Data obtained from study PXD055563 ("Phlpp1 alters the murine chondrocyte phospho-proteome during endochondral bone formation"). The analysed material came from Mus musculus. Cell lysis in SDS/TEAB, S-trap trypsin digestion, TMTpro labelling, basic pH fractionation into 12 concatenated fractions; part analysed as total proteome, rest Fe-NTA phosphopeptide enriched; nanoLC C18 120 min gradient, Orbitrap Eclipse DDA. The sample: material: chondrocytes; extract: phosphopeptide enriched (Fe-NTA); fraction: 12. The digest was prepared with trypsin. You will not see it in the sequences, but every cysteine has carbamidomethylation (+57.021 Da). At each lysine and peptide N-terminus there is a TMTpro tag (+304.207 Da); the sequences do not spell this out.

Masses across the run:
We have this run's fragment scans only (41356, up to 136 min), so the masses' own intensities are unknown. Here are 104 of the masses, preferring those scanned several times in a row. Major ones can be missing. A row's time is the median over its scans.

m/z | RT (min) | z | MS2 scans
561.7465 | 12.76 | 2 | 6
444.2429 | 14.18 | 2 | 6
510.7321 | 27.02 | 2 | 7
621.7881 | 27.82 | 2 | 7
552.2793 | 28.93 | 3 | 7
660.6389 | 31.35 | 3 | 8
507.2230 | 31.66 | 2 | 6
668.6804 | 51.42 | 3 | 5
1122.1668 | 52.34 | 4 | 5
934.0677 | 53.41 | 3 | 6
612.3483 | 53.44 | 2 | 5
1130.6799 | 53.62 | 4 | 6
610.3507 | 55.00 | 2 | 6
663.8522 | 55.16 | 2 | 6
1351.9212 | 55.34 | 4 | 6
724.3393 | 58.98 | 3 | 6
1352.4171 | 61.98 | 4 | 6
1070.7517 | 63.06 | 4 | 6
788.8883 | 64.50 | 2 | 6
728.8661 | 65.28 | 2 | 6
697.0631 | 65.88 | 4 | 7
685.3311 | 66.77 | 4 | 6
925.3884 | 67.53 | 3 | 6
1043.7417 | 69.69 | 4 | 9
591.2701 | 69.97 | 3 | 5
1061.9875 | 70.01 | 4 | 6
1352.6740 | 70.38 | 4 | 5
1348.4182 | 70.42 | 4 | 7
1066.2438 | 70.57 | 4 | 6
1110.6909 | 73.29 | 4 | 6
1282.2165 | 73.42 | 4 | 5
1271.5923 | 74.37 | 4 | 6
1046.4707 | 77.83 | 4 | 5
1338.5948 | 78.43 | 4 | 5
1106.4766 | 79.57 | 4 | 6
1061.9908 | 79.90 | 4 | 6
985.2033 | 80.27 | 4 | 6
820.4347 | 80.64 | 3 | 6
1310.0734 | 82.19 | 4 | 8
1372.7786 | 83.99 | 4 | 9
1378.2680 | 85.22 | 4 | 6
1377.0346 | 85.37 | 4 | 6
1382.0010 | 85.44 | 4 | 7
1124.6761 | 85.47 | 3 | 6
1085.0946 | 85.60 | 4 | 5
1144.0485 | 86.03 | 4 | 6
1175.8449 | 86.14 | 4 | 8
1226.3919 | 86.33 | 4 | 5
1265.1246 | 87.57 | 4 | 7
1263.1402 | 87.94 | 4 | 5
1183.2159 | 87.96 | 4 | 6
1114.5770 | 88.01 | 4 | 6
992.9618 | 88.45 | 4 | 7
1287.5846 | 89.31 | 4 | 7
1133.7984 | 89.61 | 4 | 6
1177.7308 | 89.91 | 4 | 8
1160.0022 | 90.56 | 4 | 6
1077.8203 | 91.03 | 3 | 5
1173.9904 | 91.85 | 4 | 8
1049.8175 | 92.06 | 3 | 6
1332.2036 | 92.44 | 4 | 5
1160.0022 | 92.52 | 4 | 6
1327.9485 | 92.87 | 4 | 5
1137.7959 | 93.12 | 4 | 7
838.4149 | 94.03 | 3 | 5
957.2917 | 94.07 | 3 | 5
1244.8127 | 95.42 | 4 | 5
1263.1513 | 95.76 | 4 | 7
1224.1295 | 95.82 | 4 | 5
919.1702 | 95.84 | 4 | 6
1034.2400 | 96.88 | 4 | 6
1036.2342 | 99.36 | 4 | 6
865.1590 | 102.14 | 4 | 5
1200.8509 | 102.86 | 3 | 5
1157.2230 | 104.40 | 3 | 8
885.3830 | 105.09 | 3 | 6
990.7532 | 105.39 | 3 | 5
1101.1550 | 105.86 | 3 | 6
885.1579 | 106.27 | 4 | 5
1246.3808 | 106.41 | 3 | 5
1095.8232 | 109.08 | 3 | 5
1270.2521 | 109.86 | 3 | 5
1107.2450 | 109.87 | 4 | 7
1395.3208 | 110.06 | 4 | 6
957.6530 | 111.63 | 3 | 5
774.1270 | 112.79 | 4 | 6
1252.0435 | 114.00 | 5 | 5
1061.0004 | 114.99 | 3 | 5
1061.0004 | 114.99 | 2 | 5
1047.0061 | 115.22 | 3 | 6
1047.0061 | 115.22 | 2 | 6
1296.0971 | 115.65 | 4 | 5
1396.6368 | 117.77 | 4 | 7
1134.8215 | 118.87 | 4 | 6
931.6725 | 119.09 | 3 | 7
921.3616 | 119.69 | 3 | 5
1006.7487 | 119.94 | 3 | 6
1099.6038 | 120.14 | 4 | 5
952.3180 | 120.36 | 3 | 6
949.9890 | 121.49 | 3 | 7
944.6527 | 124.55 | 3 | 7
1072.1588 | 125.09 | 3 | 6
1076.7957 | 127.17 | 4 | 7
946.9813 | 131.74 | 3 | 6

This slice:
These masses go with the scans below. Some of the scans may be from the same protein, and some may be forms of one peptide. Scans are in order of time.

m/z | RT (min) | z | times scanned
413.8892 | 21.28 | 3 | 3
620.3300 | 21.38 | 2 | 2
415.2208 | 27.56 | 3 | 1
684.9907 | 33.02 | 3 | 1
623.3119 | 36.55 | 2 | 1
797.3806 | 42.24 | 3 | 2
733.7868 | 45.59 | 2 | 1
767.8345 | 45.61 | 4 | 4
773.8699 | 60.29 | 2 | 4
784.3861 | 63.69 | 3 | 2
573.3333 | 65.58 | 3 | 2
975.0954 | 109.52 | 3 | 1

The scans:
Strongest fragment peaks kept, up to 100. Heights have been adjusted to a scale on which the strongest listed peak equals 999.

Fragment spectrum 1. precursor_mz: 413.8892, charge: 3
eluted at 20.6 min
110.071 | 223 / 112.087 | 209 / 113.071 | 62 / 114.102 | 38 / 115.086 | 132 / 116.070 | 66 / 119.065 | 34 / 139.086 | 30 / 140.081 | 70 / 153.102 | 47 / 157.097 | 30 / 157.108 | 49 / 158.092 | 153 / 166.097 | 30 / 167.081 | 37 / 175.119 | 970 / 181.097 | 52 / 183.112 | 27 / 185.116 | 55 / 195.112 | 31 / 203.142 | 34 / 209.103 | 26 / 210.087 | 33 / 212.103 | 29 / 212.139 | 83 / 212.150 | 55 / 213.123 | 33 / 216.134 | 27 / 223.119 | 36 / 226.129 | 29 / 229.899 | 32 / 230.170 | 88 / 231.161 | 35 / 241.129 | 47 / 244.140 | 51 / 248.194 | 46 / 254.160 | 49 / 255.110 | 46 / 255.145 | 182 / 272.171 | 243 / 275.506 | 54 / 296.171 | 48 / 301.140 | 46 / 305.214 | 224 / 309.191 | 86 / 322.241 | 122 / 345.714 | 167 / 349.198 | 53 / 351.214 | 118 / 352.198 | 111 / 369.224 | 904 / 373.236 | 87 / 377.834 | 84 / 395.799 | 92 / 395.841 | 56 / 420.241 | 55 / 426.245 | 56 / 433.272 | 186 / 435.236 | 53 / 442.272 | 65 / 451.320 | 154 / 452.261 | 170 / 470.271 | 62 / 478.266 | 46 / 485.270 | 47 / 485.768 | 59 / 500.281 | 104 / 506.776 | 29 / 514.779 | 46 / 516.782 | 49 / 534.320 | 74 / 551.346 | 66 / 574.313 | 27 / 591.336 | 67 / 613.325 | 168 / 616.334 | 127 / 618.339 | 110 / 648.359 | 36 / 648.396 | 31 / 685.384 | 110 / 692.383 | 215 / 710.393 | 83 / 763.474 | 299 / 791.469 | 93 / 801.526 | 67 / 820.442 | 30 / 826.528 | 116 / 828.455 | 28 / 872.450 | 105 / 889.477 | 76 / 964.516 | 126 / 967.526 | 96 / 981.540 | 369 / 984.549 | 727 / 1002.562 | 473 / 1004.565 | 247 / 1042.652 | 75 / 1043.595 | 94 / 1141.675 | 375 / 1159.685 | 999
Fragment ions: imm R-NH3 at 112.087, y1-H2O at 157.108, y1-NH3 at 158.092, y1 at 175.119, y3(2+) at 185.116, y2-H2O at 254.160, y2-NH3 at 255.145, y2 at 272.171, intact tag at 305.214, b3(2+) at 345.714, y3-H2O at 351.214, y3-NH3 at 352.198, y3 at 369.224, b1 at 433.272, y4-H3PO4 at 452.261, b2 at 534.320
Suggested sequence: QTRT[Phospho]PPR (98%)
Source protein: Zinc finger CCCH domain-containing protein 18 (Zc3h18, Q0P678)

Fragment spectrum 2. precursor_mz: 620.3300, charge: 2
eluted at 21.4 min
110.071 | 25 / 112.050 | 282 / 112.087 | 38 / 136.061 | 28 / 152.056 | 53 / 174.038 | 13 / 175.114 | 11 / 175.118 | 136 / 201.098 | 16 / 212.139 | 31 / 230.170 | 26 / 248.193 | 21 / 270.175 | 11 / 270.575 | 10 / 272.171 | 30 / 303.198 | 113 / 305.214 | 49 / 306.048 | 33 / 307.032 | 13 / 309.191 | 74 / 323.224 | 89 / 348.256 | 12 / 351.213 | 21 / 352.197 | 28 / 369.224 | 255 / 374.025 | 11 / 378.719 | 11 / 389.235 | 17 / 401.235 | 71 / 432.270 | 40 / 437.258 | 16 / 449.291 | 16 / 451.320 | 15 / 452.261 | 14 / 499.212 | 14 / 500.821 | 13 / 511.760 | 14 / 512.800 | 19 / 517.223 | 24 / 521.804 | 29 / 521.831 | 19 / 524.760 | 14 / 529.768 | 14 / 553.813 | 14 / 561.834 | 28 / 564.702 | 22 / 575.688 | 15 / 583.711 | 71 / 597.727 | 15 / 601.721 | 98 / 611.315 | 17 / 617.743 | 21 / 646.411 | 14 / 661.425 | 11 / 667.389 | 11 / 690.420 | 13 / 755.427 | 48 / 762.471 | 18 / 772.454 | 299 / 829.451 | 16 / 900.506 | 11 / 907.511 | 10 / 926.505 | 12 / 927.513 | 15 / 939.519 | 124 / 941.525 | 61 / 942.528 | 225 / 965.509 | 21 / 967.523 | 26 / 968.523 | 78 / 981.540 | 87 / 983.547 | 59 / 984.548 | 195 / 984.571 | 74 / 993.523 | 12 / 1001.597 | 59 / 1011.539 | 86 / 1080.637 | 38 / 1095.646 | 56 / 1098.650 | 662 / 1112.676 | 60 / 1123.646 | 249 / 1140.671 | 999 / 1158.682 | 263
Same neutral mass as scan 1, at another charge. The peaks in common include scan 1's y1, y2 and y3.
Fragment ions: imm R-NH3 at 112.087, y1 at 175.118, y2 at 272.171, intact tag at 305.214, y3-H2O at 351.213, y3-NH3 at 352.197, y3 at 369.224, y4-H3PO4 at 452.261, b6-NH3(2+) at 524.760, parent-H2O(2+) at 611.315, b3 at 690.420
Suggested sequence: QTRT[Phospho]PPR (90%)
Source protein: Zinc finger CCCH domain-containing protein 18 (Zc3h18, Q0P678)

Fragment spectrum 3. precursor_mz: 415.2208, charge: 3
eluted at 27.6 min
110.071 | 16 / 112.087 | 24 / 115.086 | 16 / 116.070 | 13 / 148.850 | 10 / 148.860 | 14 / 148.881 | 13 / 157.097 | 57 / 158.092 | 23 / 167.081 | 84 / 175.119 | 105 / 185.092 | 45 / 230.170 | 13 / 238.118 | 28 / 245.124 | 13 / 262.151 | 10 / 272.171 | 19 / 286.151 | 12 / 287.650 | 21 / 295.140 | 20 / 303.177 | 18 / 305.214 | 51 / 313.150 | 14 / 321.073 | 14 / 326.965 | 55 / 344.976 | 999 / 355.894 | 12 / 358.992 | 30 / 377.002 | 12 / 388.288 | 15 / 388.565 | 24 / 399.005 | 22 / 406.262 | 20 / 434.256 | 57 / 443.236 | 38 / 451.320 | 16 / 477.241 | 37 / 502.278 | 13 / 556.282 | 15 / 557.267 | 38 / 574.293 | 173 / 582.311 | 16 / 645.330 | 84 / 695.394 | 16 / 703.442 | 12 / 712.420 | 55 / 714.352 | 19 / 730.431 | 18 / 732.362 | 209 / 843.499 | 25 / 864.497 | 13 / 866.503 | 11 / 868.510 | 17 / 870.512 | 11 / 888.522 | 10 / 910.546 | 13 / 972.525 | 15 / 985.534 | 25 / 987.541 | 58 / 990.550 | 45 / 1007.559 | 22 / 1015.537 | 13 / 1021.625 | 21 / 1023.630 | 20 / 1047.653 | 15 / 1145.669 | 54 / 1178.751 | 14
Fragment ions: imm R-NH3 at 112.087, y1-NH3 at 158.092, y1 at 175.119, y2-NH3 at 286.151, y2 at 303.177, intact tag at 305.214, a1 at 406.262, b1 at 434.256, y4-H3PO4 at 443.236, b3 at 703.442, y6-H3PO4 at 712.420, b5-H3PO4 at 843.499
Suggested sequence: ELRGT[Phospho]QR (60%); alternatively another sequence or form (40%)
Source protein: Charged multivesicular body protein 2b (Chmp2b, Q8BJF9), if the peptide is right

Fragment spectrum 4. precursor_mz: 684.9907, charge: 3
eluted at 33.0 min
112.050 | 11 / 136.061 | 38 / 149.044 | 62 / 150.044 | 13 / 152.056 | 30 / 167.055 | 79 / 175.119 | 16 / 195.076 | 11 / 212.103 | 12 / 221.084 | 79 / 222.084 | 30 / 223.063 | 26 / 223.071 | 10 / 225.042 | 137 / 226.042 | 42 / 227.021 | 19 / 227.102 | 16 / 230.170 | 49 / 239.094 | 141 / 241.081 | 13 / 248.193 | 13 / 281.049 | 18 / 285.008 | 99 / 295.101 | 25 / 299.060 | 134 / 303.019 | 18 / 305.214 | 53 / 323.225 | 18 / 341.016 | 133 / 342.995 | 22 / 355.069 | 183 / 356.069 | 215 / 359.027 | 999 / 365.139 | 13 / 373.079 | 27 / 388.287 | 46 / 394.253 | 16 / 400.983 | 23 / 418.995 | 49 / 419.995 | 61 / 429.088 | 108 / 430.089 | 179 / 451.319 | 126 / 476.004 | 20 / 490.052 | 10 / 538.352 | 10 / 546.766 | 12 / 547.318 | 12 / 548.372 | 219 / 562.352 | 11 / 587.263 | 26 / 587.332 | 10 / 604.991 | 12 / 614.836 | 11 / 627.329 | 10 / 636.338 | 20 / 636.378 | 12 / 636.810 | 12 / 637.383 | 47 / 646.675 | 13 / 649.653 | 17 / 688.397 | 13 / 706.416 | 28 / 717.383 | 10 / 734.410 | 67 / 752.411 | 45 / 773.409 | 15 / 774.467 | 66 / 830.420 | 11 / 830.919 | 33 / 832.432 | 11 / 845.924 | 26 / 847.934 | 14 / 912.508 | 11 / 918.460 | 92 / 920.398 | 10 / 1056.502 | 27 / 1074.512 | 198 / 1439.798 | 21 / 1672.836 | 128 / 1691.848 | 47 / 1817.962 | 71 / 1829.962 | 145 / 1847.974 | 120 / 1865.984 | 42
Fragment ions: no ion series assigned
Suggested sequence: not identified

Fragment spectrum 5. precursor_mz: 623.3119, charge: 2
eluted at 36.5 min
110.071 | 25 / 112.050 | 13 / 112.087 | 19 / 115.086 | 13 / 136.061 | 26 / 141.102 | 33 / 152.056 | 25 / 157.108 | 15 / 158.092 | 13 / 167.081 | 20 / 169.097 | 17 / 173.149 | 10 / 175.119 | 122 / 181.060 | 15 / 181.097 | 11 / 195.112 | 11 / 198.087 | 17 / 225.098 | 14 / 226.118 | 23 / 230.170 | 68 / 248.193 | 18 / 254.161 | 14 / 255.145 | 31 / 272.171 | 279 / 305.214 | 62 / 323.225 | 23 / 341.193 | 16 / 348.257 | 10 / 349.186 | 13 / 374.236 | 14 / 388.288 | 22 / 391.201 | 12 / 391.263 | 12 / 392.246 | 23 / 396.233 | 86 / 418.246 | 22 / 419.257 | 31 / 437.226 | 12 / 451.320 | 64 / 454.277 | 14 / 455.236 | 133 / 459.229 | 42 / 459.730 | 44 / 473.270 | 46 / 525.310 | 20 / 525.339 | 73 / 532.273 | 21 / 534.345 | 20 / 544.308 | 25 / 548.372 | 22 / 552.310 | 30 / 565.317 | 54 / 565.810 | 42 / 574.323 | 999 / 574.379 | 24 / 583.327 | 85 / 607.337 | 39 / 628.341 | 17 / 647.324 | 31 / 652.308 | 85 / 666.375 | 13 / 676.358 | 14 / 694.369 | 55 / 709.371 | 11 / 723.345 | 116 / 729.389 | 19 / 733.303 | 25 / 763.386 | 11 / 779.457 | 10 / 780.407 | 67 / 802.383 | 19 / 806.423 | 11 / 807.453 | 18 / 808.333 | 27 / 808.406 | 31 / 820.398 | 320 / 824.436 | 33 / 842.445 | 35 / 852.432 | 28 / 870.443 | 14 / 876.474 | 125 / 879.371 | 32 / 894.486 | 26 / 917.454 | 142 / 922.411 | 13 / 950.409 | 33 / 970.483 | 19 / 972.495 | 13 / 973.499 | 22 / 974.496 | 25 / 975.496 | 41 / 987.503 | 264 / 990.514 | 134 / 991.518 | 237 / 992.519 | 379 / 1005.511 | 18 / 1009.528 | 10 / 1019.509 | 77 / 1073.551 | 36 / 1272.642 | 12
Fragment ions: imm R-NH3 at 112.087, y1-H2O at 157.108, y1-NH3 at 158.092, y1 at 175.119, y2-H2O at 254.161, y2-NH3 at 255.145, y2 at 272.171, intact tag at 305.214, y3-H3PO4 at 341.193, a1 at 391.263, b1 at 419.257, y4-H3PO4 at 454.277, parent-H3PO4(2+) at 574.323, b3 at 607.337, y6-H3PO4 at 628.341, a4 at 666.375, b4-H2O at 676.358, b4 at 694.369, y7-H3PO4 at 729.389, a5 at 779.457, b5 at 807.453, b6-H3PO4 at 876.474
Suggested sequence: NTSSIS[Phospho]PR (99%)
Source protein: Transcription factor COE2 (Ebf2, O08792)

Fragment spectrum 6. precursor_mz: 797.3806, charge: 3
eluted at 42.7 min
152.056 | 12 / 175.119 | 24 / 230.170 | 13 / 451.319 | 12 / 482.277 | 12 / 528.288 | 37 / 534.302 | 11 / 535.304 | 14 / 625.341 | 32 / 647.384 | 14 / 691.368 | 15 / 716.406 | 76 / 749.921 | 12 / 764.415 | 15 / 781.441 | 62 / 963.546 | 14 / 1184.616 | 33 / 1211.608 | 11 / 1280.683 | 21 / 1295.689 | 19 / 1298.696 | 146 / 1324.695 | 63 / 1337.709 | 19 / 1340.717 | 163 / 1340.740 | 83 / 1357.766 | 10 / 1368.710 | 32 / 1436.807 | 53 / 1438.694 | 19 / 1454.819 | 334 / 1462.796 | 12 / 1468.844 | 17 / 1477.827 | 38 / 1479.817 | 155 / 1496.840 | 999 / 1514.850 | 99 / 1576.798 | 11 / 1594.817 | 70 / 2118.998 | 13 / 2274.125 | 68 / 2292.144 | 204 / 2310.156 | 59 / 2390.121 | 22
Fragment ions: y1 at 175.119, b3 at 691.368, y13-H2O at 1438.694, parent at 2390.121
Suggested sequence: RDDQDEVSSVRS[Phospho]EGGTIR (20%); alternatively RDDQDEVS[Phospho]SVRSEGGTIR (15%); alternatively RDDQDEVSS[Phospho]VRSEGGTIR (15%); alternatively RDDQDEVSSVRSEGGT[Phospho]IR (10%); alternatively another sequence or form (40%)
Same sequence; the site is what is uncertain.
Source protein: La ribonucleoprotein 1B (Larp1b, F6U5V1), if the peptide is right

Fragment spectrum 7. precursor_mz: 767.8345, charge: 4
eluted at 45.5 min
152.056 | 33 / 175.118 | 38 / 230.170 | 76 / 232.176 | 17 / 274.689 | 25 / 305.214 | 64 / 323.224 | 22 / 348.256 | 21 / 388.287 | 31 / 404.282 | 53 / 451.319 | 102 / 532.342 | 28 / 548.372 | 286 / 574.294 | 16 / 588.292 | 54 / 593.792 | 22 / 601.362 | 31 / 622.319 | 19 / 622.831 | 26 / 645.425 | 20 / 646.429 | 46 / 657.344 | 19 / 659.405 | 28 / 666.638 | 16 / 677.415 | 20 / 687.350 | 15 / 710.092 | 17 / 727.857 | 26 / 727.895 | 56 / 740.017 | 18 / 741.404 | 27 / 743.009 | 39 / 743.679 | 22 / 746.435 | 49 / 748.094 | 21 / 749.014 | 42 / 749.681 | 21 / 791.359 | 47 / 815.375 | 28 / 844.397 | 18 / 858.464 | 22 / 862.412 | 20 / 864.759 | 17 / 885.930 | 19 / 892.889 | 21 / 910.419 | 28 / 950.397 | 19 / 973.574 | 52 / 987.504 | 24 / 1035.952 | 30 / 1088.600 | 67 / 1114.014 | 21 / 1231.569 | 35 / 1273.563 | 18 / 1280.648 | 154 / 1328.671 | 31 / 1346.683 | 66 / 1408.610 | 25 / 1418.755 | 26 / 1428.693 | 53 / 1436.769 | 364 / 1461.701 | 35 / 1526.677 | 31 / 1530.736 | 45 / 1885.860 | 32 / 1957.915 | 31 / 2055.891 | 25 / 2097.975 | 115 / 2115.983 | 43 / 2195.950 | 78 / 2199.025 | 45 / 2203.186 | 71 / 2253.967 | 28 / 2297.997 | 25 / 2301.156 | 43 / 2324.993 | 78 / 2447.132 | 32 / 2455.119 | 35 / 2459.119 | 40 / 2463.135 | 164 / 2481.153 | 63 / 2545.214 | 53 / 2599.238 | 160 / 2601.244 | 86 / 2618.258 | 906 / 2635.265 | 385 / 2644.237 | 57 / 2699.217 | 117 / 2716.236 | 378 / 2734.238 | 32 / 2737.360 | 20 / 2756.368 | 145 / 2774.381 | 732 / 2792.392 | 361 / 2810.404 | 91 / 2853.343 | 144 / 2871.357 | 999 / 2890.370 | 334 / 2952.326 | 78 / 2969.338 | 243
Fragment ions: y2(2+) at 274.689, intact tag at 305.214, b1 at 404.282, y1 at 451.319, b2 at 532.342, y2 at 548.372, y7(2+) at 593.792, b3-H3PO4 at 601.362, b8-H3PO4(2+) at 622.831, y3-H2O at 659.405, y3 at 677.415, y4-H3PO4 at 746.435, b5-H3PO4 at 858.464, b12-H3PO4(2+) at 892.889, b13-H3PO4(2+) at 950.397, y6-H3PO4 at 973.574, b6-H3PO4 at 987.504, y7-H3PO4 at 1088.600, y9-H3PO4 at 1346.683, y10-H3PO4 at 1461.701, b10-H3PO4 at 1526.677, y13-H3PO4 at 1885.860, b14-H3PO4 at 2055.891
Suggested sequence: VQS[Phospho]QEETRS[Phospho]DEEDRAS[Phospho]EPK (80%); alternatively VQS[Phospho]QEET[Phospho]RSDEEDRAS[Phospho]EPK (10%)
Same sequence; the site is what is uncertain.
Source protein: Zinc finger CCCH domain-containing protein 18 (Zc3h18, Q0P678)

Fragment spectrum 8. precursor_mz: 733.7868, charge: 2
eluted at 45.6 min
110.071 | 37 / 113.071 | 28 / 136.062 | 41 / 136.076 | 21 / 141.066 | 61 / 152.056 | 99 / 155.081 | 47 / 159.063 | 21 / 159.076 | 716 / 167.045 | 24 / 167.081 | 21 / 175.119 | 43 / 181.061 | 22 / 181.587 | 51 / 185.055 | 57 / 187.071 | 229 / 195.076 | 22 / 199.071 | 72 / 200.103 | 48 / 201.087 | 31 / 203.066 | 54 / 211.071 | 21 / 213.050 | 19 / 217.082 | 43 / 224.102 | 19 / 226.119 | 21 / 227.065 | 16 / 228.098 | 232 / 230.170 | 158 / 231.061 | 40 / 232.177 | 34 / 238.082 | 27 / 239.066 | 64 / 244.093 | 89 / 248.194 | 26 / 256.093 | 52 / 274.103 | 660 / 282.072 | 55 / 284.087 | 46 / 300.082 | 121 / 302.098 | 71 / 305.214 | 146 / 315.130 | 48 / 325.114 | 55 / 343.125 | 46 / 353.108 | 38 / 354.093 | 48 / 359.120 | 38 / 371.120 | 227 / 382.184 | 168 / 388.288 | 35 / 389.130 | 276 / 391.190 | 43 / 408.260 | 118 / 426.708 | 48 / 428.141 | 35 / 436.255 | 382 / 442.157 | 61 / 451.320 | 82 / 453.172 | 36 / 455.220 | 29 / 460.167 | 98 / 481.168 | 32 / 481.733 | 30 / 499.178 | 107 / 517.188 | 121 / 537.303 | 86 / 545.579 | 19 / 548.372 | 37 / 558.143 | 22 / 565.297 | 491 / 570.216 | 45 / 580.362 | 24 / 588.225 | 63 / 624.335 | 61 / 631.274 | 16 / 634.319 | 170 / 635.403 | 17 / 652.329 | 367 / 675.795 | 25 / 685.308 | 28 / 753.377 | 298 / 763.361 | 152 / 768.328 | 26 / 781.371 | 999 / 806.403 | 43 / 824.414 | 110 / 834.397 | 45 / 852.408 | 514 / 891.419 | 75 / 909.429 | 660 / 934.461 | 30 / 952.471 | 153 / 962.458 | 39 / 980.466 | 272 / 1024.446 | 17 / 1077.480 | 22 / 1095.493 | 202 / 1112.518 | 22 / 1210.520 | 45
Fragment ions: y2-H3PO4 at 159.076, int. AD at 187.071, int. ES-H2O at 199.071, int. AGA at 200.103, int. EA at 201.087, int. DD-CO at 203.066, int. ES at 217.082, int. DD at 231.061, int. GAD at 244.093, y3-H3PO4 at 274.103, int. ADD at 302.098, intact tag at 305.214, int. AGAD at 315.130, int. GADD at 359.120, y4-H3PO4 at 389.130, a1 at 408.260, b1 at 436.255, y5-H3PO4 at 460.167, y6-H3PO4 at 517.188, a2 at 537.303, y5 at 558.143, b2 at 565.297, y7-H3PO4 at 588.225, a3 at 624.335, b3-H2O at 634.319, b3 at 652.329, a4 at 753.377, b4-H2O at 763.361, b4 at 781.371, a5 at 824.414, b5-H2O at 834.397, b5 at 852.408, b6-H2O at 891.419, b6 at 909.429, a7 at 952.471, b7-H2O at 962.458, b7 at 980.466, b8-H2O at 1077.480, b8 at 1095.493, b9 at 1210.520
Suggested sequence: MESEAGADDS[Phospho]A (99%)
Source protein: Heterogeneous nuclear ribonucleoproteins C1/C2 (Hnrnpc, Q9Z204)

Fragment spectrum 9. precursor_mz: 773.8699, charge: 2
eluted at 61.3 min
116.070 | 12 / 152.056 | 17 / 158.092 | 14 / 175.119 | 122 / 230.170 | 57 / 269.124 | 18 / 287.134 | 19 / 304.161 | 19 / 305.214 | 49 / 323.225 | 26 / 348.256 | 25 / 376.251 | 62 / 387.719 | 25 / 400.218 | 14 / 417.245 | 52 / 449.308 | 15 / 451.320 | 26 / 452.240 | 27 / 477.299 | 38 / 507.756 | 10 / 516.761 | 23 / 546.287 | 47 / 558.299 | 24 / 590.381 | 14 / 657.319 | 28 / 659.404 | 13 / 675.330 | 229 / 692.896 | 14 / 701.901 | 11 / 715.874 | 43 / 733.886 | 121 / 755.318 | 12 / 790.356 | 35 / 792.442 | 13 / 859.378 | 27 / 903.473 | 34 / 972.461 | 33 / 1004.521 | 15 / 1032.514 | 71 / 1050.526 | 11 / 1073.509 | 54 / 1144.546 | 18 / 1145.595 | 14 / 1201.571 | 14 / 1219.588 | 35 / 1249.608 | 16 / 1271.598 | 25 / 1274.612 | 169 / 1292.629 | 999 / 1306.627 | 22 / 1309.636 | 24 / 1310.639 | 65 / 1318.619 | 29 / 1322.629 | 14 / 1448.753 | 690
Fragment ions: y1-NH3 at 158.092, y1 at 175.119, y2-NH3 at 287.134, y2 at 304.161, intact tag at 305.214, a1 at 348.256, b1 at 376.251, y3-NH3 at 400.218, y3 at 417.245, a2 at 449.308, b2 at 477.299, y4 at 546.287, b3 at 590.381, y5-H2O at 657.319, b4-H3PO4 at 659.404, y5 at 675.330, y6 at 790.356, y7-H3PO4 at 859.378, b6-H3PO4 at 903.473, y8-H3PO4 at 972.461, b7-H3PO4 at 1032.514, y9-H3PO4 at 1073.509, b8-H3PO4 at 1145.595
Suggested sequence: ATIS[Phospho]DEEIER (99%)
Source protein: Charged multivesicular body protein 2b (Chmp2b, Q8BJF9)

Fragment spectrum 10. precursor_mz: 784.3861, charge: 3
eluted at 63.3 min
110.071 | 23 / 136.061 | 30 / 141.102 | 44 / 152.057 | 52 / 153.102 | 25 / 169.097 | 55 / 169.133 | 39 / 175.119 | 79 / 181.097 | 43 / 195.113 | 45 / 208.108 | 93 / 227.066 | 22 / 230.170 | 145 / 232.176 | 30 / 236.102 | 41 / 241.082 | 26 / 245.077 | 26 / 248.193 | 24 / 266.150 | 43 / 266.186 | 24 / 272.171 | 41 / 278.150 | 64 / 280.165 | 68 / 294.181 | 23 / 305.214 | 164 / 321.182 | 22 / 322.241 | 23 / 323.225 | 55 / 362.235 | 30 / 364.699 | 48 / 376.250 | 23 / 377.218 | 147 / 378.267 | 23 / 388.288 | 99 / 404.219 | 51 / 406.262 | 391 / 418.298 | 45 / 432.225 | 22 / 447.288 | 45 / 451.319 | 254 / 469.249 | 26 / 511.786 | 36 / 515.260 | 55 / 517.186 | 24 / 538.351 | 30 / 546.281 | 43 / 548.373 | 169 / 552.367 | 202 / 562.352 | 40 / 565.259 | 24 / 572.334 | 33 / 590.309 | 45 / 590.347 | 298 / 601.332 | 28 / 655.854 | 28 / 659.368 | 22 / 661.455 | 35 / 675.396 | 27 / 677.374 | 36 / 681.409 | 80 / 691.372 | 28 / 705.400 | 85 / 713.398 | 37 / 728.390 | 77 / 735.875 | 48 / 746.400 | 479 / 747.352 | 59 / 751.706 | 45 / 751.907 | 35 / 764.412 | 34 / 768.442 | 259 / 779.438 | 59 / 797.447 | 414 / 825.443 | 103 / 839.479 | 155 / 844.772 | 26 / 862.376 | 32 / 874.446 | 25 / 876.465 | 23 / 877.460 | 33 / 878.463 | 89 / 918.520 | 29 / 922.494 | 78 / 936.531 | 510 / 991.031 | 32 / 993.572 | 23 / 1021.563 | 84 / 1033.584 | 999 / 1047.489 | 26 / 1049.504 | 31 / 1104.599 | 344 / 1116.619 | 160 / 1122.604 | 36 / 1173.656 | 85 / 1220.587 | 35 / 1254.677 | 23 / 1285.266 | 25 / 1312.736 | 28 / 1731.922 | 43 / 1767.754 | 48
Fragment ions: int. PA-CO at 141.102, int. PA at 169.097, int. PP at 195.113, int. PPA at 266.150, int. PPV at 294.181, intact tag at 305.214, a1 at 378.267, b1 at 406.262, y1 at 451.319, y2 at 552.367, a3 at 562.352, b3-H2O at 572.334, b3 at 590.347, b4-H2O at 659.368, b4 at 677.374, y3 at 681.409, y11-H3PO4(2+) at 705.400, b5-H3PO4 at 746.400, y4 at 768.442, y5 at 839.479, y6-H2O at 918.520, y6 at 936.531, y7 at 1033.584, y8-H3PO4 at 1116.619, b9-H3PO4 at 1220.587, y10-H3PO4 at 1312.736
Suggested sequence: TPSSS[Phospho]PPVT[Phospho]PPASETK (98%)
Source protein: Denticleless protein homolog (Dtl, Q3TLR7)

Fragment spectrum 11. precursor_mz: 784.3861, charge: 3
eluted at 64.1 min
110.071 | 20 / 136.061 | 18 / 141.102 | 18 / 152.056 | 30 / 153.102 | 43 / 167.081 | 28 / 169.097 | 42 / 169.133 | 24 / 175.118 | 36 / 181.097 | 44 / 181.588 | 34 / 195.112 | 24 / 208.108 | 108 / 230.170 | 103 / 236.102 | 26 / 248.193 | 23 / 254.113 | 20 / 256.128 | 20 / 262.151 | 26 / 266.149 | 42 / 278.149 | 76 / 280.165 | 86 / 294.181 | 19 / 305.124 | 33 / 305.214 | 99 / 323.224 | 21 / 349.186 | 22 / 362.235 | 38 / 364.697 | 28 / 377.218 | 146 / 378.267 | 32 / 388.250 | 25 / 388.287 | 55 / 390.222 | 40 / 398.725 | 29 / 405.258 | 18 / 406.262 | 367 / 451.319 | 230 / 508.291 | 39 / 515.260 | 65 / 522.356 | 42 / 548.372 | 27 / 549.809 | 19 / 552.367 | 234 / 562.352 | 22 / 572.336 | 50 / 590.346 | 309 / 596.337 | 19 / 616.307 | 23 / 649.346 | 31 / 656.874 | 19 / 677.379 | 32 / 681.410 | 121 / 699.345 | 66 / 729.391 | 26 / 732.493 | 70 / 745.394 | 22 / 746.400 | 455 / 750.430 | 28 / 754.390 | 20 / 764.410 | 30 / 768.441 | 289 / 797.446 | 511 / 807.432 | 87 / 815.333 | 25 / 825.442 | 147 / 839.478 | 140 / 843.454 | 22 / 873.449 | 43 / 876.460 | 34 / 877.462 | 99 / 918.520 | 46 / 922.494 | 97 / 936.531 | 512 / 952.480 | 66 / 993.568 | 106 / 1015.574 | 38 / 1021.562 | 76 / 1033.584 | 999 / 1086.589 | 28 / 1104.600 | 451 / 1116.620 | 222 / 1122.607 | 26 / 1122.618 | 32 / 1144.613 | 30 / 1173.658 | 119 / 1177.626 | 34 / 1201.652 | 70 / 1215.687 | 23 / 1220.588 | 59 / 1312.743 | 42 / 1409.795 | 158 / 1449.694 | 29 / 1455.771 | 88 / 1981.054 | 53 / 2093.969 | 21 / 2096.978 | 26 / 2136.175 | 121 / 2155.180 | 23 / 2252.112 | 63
The same precursor as scan 10. The peaks in common include scan 10's b4, y1, y2, y3, y4, y5, y6 and y7.
Fragment ions: int. PA-CO at 141.102, int. PA at 169.097, int. PP at 195.112, int. PAS at 256.128, int. PPA at 266.149, int. PPV at 294.181, intact tag at 305.214, a1 at 378.267, b1 at 406.262, y1 at 451.319, y7-H2O(2+) at 508.291, y2 at 552.367, a3 at 562.352, b3-H2O at 572.336, b3 at 590.346, y10-H3PO4(2+) at 656.874, b4 at 677.379, y3 at 681.410, b5-H3PO4 at 746.400, y4-H2O at 750.430, y11(2+) at 754.390, y4 at 768.441, y5 at 839.478, b6-H3PO4 at 843.454, y6-H2O at 918.520, y6 at 936.531, y7-H2O at 1015.574, y7 at 1033.584, y8-H3PO4 at 1116.620, y9-H3PO4 at 1215.687, b9-H3PO4 at 1220.588, y10-H3PO4 at 1312.743, y11-H3PO4 at 1409.795
Suggested sequence: TPSSS[Phospho]PPVT[Phospho]PPASETK (98%)
Source protein: Denticleless protein homolog (Dtl, Q3TLR7)

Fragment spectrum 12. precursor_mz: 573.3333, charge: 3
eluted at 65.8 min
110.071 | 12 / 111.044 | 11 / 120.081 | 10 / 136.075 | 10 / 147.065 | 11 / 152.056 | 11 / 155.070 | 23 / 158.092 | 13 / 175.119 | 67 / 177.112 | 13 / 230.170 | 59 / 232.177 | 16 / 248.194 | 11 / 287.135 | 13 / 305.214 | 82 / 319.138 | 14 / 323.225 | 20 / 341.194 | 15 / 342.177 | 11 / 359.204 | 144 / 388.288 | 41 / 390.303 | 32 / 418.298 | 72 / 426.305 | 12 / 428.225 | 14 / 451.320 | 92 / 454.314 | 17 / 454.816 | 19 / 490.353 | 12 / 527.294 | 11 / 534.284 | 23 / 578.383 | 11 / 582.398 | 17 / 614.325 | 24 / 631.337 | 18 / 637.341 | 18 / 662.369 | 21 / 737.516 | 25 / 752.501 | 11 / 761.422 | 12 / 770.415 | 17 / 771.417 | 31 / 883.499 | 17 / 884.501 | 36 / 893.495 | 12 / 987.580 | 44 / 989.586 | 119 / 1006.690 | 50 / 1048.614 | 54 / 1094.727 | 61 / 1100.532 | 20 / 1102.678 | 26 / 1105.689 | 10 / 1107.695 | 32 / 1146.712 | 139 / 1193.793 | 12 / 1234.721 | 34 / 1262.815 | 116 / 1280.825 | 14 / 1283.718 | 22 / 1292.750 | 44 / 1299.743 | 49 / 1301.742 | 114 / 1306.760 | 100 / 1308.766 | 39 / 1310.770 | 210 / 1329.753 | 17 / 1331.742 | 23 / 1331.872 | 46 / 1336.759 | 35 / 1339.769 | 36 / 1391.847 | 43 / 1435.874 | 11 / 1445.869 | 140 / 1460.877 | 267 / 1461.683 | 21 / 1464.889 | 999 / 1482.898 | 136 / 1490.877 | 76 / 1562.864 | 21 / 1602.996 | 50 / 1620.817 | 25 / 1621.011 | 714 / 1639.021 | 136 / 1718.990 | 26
Fragment ions: y1-NH3 at 158.092, y1 at 175.119, intact tag at 305.214, y3-H2O at 341.194, y3-NH3 at 342.177, y3 at 359.204, y4-H3PO4 at 428.225, b3(2+) at 454.314, b3(2+) M+1 at 454.816, y5-H3PO4 at 527.294, y6-H3PO4 at 614.325, b1 at 737.516, y8-H3PO4 at 770.415, y9-H3PO4 at 883.499, b4 at 1006.690
Suggested sequence: KLGVSVS[Phospho]PSR (90%)
Source protein: Zinc finger CCCH domain-containing protein 18 (Zc3h18, Q0P678)

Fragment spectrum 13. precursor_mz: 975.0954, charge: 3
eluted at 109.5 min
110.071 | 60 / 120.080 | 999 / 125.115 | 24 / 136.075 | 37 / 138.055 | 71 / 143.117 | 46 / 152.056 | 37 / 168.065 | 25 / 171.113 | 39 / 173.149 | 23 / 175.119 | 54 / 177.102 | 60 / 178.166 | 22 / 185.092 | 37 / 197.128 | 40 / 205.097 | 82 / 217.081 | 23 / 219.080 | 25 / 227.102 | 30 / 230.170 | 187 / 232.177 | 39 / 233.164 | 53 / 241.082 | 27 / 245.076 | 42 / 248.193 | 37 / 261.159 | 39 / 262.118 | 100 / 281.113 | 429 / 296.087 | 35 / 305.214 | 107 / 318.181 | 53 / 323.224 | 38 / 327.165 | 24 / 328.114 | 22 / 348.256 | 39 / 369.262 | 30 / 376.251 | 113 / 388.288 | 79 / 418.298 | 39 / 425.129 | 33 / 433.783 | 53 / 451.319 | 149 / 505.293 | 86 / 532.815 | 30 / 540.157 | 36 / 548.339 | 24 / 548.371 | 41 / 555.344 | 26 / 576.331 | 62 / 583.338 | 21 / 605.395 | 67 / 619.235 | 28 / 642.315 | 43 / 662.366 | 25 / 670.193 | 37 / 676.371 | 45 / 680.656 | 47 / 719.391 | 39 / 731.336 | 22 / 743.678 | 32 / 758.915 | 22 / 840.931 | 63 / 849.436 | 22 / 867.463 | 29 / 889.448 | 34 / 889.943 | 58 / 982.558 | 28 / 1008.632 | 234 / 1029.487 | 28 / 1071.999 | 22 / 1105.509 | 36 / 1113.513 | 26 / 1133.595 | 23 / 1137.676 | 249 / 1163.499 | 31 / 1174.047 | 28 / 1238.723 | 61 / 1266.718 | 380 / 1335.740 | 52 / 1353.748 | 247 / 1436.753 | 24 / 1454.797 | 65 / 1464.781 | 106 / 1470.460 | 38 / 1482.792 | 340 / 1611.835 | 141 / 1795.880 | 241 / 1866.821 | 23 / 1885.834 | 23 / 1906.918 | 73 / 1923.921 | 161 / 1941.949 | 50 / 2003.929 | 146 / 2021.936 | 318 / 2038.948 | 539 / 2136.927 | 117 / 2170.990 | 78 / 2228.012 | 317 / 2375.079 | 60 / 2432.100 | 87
Fragment ions: imm F at 120.080, int. GL-CO at 143.117, int. GL at 171.113, int. GF-CO at 177.102, int. GF at 205.097, int. ES at 217.081, int. LF-CO at 233.164, int. DE at 245.076, int. LF at 261.159, int. GFG at 262.118, y2 at 281.113, intact tag at 305.214, int. FGL at 318.181, a1 at 348.256, b1 at 376.251, b2 at 505.293, a3 at 548.339, b3 at 576.331, b10-H3PO4(2+) at 840.931, b4 at 1008.632, b5 at 1137.676, b15(2+) at 1163.499, a6 at 1238.723, b6 at 1266.718, b7-H2O at 1335.740, b7 at 1353.748, a8 at 1454.797, b8-H2O at 1464.781, b8 at 1482.792, b9 at 1611.835, b11-H3PO4 at 1795.880, b14-H3PO4 at 2170.990, b15-H3PO4 at 2228.012, b16-H3PO4 at 2375.079, b17-H3PO4 at 2432.100
Suggested sequence: AEAKEESEES[Phospho]DEDMGFGLFD (99%)
Source protein: Large ribosomal subunit protein uL10 (Rplp0, P14869)

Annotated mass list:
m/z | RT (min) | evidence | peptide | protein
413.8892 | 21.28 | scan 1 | QTRT[Phospho]PPR | Zc3h18
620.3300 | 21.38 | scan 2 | QTRT[Phospho]PPR | Zc3h18
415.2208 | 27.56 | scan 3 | ELRGT[Phospho]QR (uncertain) | Chmp2b, if the peptide is right
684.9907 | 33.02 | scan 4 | unknown | -
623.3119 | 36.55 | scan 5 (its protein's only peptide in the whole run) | NTSSIS[Phospho]PR | Ebf2 (rests on one peptide)
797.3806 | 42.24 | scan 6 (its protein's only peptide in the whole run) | RDDQDEVSSVRS[Phospho]EGGTIR (only a guess) | Larp1b, if the peptide is right (rests on one peptide)
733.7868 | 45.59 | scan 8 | MESEAGADDS[Phospho]A | Hnrnpc
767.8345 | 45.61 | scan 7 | VQS[Phospho]QEETRS[Phospho]DEEDRAS[Phospho]EPK (site uncertain) | Zc3h18
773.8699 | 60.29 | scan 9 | ATIS[Phospho]DEEIER | Chmp2b
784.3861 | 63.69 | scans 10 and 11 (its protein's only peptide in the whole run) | TPSSS[Phospho]PPVT[Phospho]PPASETK | Dtl (rests on one peptide)
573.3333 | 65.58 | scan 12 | KLGVSVS[Phospho]PSR | Zc3h18
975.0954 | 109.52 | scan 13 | AEAKEESEES[Phospho]DEDMGFGLFD | Rplp0

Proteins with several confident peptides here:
- Scans 1, 2, 7 and 12: 3 peptides of Zinc finger CCCH domain-containing protein 18 (Zc3h18, Q0P678). These scans cover residues 56-74, 524-533 and 670-676 of its 948 residues.